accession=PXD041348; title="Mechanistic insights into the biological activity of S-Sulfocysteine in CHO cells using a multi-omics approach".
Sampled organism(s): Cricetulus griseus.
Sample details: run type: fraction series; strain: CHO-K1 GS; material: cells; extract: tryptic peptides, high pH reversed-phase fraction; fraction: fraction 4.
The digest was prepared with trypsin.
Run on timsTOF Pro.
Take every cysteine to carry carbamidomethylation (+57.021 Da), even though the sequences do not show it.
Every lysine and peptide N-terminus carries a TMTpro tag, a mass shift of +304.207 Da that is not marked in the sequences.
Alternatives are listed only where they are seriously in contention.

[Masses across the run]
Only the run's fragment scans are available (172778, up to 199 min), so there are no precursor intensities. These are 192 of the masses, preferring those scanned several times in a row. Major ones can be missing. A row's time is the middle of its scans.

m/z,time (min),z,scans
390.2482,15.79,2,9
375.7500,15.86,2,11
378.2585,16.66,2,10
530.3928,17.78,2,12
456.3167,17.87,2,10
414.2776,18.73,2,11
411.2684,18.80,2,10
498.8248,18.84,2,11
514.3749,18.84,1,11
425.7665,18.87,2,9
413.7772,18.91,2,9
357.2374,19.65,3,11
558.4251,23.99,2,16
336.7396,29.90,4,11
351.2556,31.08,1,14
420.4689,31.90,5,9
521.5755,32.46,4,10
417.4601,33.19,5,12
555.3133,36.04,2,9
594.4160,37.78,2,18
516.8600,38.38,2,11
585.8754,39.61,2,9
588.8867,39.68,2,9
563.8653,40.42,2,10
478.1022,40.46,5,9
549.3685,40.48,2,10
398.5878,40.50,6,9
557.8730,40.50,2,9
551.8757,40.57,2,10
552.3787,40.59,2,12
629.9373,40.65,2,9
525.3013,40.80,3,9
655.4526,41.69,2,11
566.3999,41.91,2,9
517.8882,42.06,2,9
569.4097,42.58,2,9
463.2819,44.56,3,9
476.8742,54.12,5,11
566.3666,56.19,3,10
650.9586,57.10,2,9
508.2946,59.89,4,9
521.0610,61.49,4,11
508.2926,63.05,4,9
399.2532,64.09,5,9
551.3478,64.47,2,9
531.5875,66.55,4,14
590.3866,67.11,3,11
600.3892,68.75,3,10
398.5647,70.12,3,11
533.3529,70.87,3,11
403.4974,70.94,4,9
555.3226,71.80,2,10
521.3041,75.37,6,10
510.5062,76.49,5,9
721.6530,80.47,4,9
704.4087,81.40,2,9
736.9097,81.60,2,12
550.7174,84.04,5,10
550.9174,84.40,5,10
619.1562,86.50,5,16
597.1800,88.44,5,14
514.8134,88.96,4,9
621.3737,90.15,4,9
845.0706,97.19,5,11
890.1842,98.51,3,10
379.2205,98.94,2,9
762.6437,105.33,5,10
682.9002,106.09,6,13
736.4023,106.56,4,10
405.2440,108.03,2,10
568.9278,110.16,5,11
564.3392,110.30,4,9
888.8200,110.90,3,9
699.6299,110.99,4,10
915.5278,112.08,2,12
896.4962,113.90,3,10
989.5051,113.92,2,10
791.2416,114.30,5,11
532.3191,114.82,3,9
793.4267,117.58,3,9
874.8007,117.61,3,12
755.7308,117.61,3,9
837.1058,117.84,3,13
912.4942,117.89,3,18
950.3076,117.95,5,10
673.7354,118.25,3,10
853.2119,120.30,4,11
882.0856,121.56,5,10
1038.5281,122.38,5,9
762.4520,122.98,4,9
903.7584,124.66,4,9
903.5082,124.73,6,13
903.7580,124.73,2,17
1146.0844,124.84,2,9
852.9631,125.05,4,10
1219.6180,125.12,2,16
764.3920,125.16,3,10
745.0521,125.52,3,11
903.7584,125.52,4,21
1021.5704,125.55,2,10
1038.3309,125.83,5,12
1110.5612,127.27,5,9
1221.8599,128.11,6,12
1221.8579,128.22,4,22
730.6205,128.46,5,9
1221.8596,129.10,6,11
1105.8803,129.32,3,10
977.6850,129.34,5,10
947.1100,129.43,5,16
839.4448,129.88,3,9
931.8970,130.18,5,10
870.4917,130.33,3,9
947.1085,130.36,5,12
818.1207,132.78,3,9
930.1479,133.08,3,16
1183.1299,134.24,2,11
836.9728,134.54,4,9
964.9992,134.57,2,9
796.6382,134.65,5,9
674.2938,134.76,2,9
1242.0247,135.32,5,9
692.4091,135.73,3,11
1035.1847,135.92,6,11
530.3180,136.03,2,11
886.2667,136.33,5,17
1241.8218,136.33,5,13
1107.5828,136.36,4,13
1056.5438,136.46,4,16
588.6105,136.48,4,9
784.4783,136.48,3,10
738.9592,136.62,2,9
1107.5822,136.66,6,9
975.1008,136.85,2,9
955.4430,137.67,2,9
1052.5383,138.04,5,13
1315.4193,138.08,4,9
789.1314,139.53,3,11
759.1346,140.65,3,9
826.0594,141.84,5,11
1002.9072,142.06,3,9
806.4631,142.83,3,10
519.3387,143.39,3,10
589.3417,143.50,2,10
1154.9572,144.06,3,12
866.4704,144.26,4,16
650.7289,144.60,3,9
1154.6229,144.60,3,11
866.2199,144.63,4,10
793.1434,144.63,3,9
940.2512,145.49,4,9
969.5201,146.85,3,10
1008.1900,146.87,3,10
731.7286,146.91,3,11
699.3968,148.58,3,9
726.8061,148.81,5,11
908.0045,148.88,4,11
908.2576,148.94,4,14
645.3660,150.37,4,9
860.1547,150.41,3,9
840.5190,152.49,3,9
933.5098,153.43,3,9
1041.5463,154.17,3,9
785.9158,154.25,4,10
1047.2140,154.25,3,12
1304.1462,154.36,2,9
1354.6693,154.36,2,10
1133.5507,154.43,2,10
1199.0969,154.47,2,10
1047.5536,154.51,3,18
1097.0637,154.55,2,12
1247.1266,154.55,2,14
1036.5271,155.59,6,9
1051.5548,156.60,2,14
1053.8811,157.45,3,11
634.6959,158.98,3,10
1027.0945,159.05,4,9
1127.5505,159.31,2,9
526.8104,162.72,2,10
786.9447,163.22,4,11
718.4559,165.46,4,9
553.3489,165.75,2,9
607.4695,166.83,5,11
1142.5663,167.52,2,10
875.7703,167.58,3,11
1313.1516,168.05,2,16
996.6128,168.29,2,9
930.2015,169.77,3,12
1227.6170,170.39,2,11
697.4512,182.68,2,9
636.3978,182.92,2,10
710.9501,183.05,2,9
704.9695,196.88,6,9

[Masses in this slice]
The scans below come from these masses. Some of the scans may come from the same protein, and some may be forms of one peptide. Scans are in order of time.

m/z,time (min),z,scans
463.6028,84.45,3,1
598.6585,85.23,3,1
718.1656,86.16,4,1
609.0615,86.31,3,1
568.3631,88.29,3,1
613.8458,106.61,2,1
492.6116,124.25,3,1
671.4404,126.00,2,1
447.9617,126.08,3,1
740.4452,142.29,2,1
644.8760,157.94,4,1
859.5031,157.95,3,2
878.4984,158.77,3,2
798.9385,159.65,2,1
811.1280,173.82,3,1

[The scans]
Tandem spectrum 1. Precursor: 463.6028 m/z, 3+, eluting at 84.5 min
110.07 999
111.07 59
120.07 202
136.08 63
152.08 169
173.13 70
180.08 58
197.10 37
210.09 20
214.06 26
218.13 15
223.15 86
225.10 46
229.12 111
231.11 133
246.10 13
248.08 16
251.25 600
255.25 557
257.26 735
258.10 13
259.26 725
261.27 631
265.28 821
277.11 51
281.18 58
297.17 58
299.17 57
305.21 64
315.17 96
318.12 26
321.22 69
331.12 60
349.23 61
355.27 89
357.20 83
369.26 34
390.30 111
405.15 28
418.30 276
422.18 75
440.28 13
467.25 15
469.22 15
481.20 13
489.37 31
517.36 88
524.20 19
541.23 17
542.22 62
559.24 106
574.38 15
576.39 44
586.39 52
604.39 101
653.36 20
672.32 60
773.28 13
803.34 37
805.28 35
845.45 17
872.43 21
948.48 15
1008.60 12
Assignments:
mz,ion
422.18,y(3)+
559.24,y(4)+
672.32,y(5)+
872.43,y(7)+
418.30,b(1)+
517.36,b(2)+
604.39,b(3)+
318.12,y(2)-NH3+
405.15,y(3)-NH3+
541.23,y(4)-H2O+
586.39,b(3)-H2O+
390.30,a(1)+
489.37,a(2)+
110.07,H immonium
305.21,cleaved tag
Best candidate: LVSIIHSCR (confidence 0.99)

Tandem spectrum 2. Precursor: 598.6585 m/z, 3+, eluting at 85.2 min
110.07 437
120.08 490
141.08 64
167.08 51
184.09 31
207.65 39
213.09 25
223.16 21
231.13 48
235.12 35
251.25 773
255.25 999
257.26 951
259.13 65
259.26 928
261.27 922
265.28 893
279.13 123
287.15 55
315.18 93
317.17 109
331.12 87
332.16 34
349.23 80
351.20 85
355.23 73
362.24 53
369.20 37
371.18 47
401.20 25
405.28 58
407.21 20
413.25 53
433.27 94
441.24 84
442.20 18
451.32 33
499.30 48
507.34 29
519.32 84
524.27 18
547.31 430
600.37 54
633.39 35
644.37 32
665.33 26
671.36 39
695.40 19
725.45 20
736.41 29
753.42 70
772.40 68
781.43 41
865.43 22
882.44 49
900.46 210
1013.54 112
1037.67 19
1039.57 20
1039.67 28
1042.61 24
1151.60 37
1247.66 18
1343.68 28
Assignments:
mz,ion
524.27,y(4)+
671.36,y(5)+
772.40,y(6)+
900.46,y(7)+
1013.54,y(8)+
1247.66,y(10)+
362.24,b(1)+
433.27,b(2)+
547.31,b(3)+
644.37,b(4)+
781.43,b(5)+
882.44,y(7)-H2O+
1343.68,y(11)-H2O+
405.28,a(2)+
519.32,a(3)+
110.07,H immonium
120.08,F immonium
Best candidate: GANPHLQTFTFTR (confidence 0.99)

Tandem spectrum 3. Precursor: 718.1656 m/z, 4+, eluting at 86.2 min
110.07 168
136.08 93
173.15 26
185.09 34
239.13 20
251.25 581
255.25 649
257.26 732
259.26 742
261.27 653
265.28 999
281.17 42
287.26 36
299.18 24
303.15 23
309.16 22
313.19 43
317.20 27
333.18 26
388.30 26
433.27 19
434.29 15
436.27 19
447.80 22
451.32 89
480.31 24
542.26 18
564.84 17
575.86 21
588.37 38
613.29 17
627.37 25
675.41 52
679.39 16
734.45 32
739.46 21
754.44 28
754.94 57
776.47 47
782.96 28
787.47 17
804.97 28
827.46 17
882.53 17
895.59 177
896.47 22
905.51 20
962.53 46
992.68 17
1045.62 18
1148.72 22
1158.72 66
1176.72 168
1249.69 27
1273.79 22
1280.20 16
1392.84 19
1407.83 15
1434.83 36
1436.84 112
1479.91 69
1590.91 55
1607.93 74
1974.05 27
Assignments:
mz,ion
451.32,y(1)+
588.37,y(2)+
675.41,y(3)+
905.51,y(5)+
962.53,y(6)+
895.59,b(3)+
1176.72,b(6)+
1273.79,b(7)+
1436.84,b(8)+
754.44,b(9)++
804.97,b(10)++
434.29,y(1)-NH3+
1158.72,b(6)-H2O+
1590.91,b(10)-H2O+
110.07,H immonium
136.08,Y immonium
Best candidate: GTKPPSPYATLSVGETSHK (confidence 0.99)

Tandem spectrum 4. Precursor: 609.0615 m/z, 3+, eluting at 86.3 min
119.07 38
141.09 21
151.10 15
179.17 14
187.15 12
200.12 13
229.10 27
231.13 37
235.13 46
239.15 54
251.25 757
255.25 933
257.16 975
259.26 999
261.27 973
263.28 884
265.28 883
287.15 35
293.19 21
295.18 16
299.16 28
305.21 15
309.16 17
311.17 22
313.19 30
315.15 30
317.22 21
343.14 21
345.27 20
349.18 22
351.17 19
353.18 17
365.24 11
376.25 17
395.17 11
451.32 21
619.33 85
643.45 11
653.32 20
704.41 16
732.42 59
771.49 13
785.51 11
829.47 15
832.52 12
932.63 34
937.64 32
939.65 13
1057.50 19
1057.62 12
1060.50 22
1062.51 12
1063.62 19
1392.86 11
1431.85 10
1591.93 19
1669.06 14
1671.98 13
Assignments:
mz,ion
451.32,y(1)+
376.25,b(1)+
619.33,b(3)+
732.42,b(4)+
829.47,b(5)+
305.21,cleaved tag
Best candidate: AQDLPLKK (confidence 0.90)

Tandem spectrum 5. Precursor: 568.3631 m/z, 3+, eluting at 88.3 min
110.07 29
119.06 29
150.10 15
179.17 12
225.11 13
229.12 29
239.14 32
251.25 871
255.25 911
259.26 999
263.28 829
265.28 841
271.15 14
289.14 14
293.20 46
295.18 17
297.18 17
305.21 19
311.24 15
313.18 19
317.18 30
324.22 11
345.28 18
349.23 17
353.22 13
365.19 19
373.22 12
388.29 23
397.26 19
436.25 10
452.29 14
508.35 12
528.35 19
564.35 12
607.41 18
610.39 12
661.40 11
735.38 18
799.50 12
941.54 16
Assignments:
mz,ion
508.35,y(2)+
607.41,y(3)+
436.25,b(1)+
305.21,cleaved tag
Best candidate: MKLDVGK (confidence 0.90)

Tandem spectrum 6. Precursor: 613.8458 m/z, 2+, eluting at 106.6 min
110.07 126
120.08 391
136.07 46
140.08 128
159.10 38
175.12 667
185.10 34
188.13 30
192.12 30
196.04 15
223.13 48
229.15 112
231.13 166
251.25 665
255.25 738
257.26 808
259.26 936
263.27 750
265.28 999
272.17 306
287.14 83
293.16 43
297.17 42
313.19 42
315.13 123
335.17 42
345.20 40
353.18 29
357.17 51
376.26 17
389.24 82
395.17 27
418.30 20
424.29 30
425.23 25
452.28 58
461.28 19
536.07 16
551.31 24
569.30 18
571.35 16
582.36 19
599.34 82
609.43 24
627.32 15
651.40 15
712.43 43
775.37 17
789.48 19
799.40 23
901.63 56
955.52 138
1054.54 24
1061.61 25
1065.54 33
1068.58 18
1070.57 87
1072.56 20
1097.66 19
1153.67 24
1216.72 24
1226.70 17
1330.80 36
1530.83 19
Assignments:
mz,ion
175.12,y(1)+
272.17,y(2)+
452.28,b(1)+
599.34,b(2)+
712.43,b(3)+
955.52,b(5)+
424.29,a(1)+
571.35,a(2)+
120.08,F immonium
Best candidate: FFLQDPR (confidence 0.85); else anything else (confidence 0.15)

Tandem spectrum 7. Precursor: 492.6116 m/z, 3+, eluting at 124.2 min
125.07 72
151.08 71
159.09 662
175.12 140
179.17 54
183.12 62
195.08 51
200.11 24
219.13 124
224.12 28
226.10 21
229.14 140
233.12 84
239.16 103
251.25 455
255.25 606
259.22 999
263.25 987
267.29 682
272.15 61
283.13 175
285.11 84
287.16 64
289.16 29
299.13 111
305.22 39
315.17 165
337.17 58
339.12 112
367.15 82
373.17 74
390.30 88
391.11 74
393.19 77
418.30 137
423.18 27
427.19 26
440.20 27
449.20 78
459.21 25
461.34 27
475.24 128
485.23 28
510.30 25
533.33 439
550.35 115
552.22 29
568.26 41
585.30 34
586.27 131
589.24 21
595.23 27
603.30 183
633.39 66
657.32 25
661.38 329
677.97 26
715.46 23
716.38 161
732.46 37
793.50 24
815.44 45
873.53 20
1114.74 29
Assignments:
mz,ion
175.12,y(1)+
289.16,y(2)+
475.24,y(3)+
603.30,y(4)+
716.38,y(5)+
815.44,y(6)+
315.17,y(7)+++
418.30,b(1)+
533.33,b(2)+
661.38,b(3)+
873.53,b(5)+
586.27,y(4)-NH3+
390.30,a(1)+
633.39,a(3)+
159.09,W immonium
Best candidate: LDQVLQWNR (confidence 0.99)

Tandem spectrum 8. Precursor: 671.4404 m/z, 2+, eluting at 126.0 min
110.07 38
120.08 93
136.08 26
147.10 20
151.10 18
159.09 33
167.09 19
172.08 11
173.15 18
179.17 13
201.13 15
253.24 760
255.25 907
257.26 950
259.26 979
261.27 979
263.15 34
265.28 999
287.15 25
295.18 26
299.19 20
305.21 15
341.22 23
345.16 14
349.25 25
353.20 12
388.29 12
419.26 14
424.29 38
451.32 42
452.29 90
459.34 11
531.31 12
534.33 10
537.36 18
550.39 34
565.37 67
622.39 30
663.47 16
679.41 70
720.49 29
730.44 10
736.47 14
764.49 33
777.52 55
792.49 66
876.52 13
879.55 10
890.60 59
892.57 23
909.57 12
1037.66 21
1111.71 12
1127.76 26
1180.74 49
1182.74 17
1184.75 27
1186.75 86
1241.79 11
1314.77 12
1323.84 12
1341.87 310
Assignments:
mz,ion
451.32,y(1)+
550.39,y(2)+
663.47,y(3)+
720.49,y(4)+
777.52,y(5)+
890.60,y(6)+
565.37,b(2)+
622.39,b(3)+
679.41,b(4)+
792.49,b(5)+
424.29,a(1)+
764.49,a(5)+
1341.87,precursor+
120.08,F immonium
305.21,cleaved tag
Best candidate: FLGGLVK (confidence 0.90)

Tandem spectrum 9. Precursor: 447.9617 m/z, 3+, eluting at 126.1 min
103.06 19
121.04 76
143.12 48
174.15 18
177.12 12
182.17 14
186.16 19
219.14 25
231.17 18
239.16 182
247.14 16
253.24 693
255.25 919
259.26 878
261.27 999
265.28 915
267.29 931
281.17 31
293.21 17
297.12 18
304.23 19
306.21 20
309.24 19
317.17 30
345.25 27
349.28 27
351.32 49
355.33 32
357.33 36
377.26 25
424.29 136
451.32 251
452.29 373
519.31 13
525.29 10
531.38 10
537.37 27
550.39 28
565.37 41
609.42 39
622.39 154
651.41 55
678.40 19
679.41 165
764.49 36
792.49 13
The same neutral mass as scan 8, at another charge and at about the same time. Recurring here: scan 8's b(2)+, b(3)+, b(4)+, b(5)+, y(1)+ and y(2)+.
Assignments:
mz,ion
451.32,y(1)+
550.39,y(2)+
452.29,b(1)+
565.37,b(2)+
622.39,b(3)+
679.41,b(4)+
792.49,b(5)+
424.29,a(1)+
537.37,a(2)+
651.41,a(4)+
764.49,a(5)+
Best candidate: FLGGLVK (confidence 0.99)

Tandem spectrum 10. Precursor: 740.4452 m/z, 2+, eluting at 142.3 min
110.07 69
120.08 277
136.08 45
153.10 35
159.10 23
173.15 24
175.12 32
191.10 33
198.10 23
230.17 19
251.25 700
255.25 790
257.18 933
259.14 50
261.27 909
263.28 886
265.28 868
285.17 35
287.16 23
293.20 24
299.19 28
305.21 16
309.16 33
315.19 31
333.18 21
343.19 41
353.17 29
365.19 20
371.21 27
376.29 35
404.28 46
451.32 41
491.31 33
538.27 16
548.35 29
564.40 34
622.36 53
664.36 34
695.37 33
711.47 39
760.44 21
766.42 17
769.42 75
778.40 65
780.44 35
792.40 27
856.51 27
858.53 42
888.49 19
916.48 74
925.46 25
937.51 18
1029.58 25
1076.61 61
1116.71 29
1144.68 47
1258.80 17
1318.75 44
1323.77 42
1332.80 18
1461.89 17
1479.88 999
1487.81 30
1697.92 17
Assignments:
mz,ion
451.32,y(1)+
564.40,y(2)+
711.47,y(3)+
858.53,y(4)+
1076.61,y(6)+
404.28,b(1)+
491.31,b(2)+
622.36,b(3)+
769.42,b(4)+
916.48,b(5)+
1029.58,b(6)+
376.29,a(1)+
888.49,a(5)+
1479.88,precursor+
120.08,F immonium
Best candidate: VSMFFIK (confidence 0.80); else anything else (confidence 0.20)

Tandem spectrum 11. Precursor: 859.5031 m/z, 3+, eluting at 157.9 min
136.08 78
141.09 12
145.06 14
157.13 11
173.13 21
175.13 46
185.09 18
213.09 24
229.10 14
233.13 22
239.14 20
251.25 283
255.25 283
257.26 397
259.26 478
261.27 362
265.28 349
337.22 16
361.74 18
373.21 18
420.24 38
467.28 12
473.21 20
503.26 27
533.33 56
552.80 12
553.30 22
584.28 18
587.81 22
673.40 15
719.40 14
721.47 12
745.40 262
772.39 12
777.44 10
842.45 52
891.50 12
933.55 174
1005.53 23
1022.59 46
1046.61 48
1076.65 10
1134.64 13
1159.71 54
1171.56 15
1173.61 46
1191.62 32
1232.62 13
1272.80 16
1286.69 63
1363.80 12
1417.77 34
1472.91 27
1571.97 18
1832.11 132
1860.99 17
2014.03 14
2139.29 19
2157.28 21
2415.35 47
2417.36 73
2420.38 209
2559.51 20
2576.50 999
Assignments:
mz,ion
721.47,y(3)+
933.55,y(5)+
467.28,y(5)++
1046.61,y(6)+
1159.71,y(7)+
1272.80,y(8)+
1472.91,y(10)+
1571.97,y(11)+
1832.11,y(13)+
1022.59,y(15)++
2157.28,y(16)+
420.24,b(1)+
533.33,b(2)+
745.40,b(4)+
842.45,b(5)+
1005.53,b(6)+
1191.62,b(8)+
1417.77,b(10)+
2139.29,y(16)-H2O+
1173.61,b(8)-H2O+
1286.69,b(9)-H2O+
2576.50,precursor+
136.08,Y immonium
Best candidate: DLPDPYVSLLLLPDKNR (confidence 0.99)

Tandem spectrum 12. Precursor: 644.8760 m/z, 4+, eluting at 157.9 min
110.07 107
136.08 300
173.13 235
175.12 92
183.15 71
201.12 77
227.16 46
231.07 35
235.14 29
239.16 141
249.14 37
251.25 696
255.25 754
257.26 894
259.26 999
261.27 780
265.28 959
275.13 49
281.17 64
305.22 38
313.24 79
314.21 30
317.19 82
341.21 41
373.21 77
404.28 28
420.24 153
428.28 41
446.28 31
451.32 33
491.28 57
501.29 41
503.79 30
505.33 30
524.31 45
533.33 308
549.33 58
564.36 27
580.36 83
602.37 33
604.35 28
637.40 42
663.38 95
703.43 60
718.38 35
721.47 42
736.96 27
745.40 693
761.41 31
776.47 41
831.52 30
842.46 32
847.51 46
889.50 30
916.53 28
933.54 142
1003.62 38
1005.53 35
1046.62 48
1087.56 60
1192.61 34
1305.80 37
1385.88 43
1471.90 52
The same neutral mass as scan 11, at another charge and at about the same time. The peaks in common include that scan's b(1)+, b(2)+, b(4)+, b(5)+, b(6)+, y(3)+, y(5)+ and y(6)+.
Assignments:
mz,ion
175.12,y(1)+
721.47,y(3)+
933.54,y(5)+
1046.62,y(6)+
580.36,y(7)++
1385.88,y(9)+
736.96,y(10)++
420.24,b(1)+
533.33,b(2)+
745.40,b(4)+
842.46,b(5)+
1005.53,b(6)+
916.53,y(5)-NH3+
505.33,a(2)+
314.21,SLL internal
136.08,Y immonium
Best candidate: DLPDPYVSLLLLPDKNR (confidence 0.99)

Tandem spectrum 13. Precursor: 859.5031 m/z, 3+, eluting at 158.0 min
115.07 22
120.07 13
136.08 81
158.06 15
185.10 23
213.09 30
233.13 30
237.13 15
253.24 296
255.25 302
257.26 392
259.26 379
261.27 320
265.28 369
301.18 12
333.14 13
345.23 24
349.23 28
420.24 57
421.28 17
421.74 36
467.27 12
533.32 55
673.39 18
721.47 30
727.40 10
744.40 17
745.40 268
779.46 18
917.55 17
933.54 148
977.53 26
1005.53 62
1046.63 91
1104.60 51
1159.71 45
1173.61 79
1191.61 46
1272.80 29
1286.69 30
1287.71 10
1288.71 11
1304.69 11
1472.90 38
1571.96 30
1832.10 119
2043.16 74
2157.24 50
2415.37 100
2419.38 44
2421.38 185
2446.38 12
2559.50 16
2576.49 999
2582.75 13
The same precursor as scan 11 and at about the same time. Shared peaks include that scan's y(5)++, y(6)+, y(7)+, y(8)+, y(10)+, y(11)+, y(13)+ and y(16)+.
Assignments:
mz,ion
721.47,y(3)+
933.54,y(5)+
467.27,y(5)++
1046.63,y(6)+
1159.71,y(7)+
1272.80,y(8)+
1472.90,y(10)+
1571.96,y(11)+
1832.10,y(13)+
2157.24,y(16)+
420.24,b(1)+
533.32,b(2)+
745.40,b(4)+
1005.53,b(6)+
1104.60,b(7)+
1191.61,b(8)+
1304.69,b(9)+
727.40,b(4)-H2O+
1173.61,b(8)-H2O+
1286.69,b(9)-H2O+
977.53,a(6)+
2576.49,precursor+
673.39,PYVSLL internal
136.08,Y immonium
Best candidate: DLPDPYVSLLLLPDKNR (confidence 0.99)

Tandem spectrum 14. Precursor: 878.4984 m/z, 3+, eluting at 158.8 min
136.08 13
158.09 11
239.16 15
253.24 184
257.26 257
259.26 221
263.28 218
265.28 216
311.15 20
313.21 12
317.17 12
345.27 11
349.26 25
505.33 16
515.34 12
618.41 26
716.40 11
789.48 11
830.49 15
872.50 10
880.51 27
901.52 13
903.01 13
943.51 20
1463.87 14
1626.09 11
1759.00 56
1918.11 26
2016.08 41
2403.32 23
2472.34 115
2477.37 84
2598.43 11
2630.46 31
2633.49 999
Assignments:
mz,ion
943.51,y(7)+
2016.08,y(14)+
505.33,b(2)+
618.41,b(3)+
830.49,b(5)+
901.52,b(6)+
1918.11,b(12)+
158.09,y(1)-NH3+
872.50,precursor-H2O+++
2633.49,precursor+
Best candidate: SLLPDAEKLDQVLQWNR (confidence 0.90)

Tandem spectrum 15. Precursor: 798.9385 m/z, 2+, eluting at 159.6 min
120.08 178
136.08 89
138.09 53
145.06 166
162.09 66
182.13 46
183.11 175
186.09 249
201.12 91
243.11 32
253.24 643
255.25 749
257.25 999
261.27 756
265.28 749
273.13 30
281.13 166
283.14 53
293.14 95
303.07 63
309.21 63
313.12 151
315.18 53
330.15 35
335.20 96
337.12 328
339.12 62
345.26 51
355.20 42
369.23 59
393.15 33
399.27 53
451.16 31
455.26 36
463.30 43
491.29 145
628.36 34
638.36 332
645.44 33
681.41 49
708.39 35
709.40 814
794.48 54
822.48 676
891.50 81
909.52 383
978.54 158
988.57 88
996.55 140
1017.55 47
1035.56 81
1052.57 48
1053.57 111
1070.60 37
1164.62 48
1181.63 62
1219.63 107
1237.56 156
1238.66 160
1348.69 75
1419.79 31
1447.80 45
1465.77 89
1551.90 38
Assignments:
mz,ion
491.29,b(1)+
638.36,b(2)+
709.40,b(3)+
822.48,b(4)+
909.52,b(5)+
996.55,b(6)+
1053.57,b(7)+
1181.63,b(8)+
1238.66,b(9)+
1465.77,b(11)+
891.50,b(5)-H2O+
978.54,b(6)-H2O+
1035.56,b(7)-H2O+
1348.69,b(10)-H2O+
463.30,a(1)+
681.41,a(3)+
794.48,a(4)+
243.11,GQG internal
120.08,F immonium
Best candidate: WFALSSGQGQVL (confidence 0.99)

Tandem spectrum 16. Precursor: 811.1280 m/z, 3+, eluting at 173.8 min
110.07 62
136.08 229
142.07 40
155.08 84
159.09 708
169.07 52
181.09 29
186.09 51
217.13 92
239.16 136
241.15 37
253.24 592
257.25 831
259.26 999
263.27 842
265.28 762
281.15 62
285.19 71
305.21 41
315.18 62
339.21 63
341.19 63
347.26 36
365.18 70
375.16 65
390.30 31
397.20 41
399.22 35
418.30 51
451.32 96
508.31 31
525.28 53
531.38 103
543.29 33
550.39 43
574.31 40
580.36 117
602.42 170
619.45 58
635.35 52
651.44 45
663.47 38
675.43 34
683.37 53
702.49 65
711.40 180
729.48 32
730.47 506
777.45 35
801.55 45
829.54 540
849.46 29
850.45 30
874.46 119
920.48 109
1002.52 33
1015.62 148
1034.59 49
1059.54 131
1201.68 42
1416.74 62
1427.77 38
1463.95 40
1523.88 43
Assignments:
mz,ion
451.32,y(1)+
580.36,y(2)+
711.40,y(3)+
874.46,y(4)+
1002.52,y(5)+
1059.54,y(6)+
1416.74,y(9)+
418.30,b(1)+
531.38,b(2)+
602.42,b(3)+
730.47,b(4)+
829.54,b(5)+
1015.62,b(6)+
390.30,a(1)+
801.55,a(5)+
543.29,PFLGQ internal
136.08,Y immonium
159.09,W immonium
305.21,cleaved tag
Best candidate: ILAQVWPFLGQYMEK (confidence 0.99)

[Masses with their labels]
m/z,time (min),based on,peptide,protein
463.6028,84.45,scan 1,LVSIIHSCR,Esyt1
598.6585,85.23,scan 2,GANPHLQTFTFTR,Esyt1
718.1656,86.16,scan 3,GTKPPSPYATLSVGETSHK,Esyt1
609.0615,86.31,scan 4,AQDLPLKK,Esyt1
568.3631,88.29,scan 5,MKLDVGK,Esyt1
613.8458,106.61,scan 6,FFLQDPR,Esyt1
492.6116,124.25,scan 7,LDQVLQWNR,Esyt1
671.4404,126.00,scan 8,FLGGLVK,Esyt1
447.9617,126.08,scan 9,FLGGLVK,Esyt1
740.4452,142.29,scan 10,VSMFFIK (uncertain),"Esyt1, if the peptide is right"
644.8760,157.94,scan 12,DLPDPYVSLLLLPDKNR,Esyt1
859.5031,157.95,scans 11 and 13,DLPDPYVSLLLLPDKNR,Esyt1
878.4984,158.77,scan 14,SLLPDAEKLDQVLQWNR,Esyt1
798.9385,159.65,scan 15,WFALSSGQGQVL,Esyt1
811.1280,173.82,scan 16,ILAQVWPFLGQYMEK,Esyt1

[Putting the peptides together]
- Scans 1, 2, 3, 4, 5, 6, 7, 8, 9, 11, 12, 13, 14, 15 and 16: 12 peptides of Extended synaptotagmin-1 (Esyt1, A0A8C2MCB3). These scans cover residues 136-150, 162-174, 407-413, 441-457, 478-485, 522-528, 653-659, 803-821, 882-893, 976-984 and 992-1008 of its 1092 residues. Scan 10 may belong here too.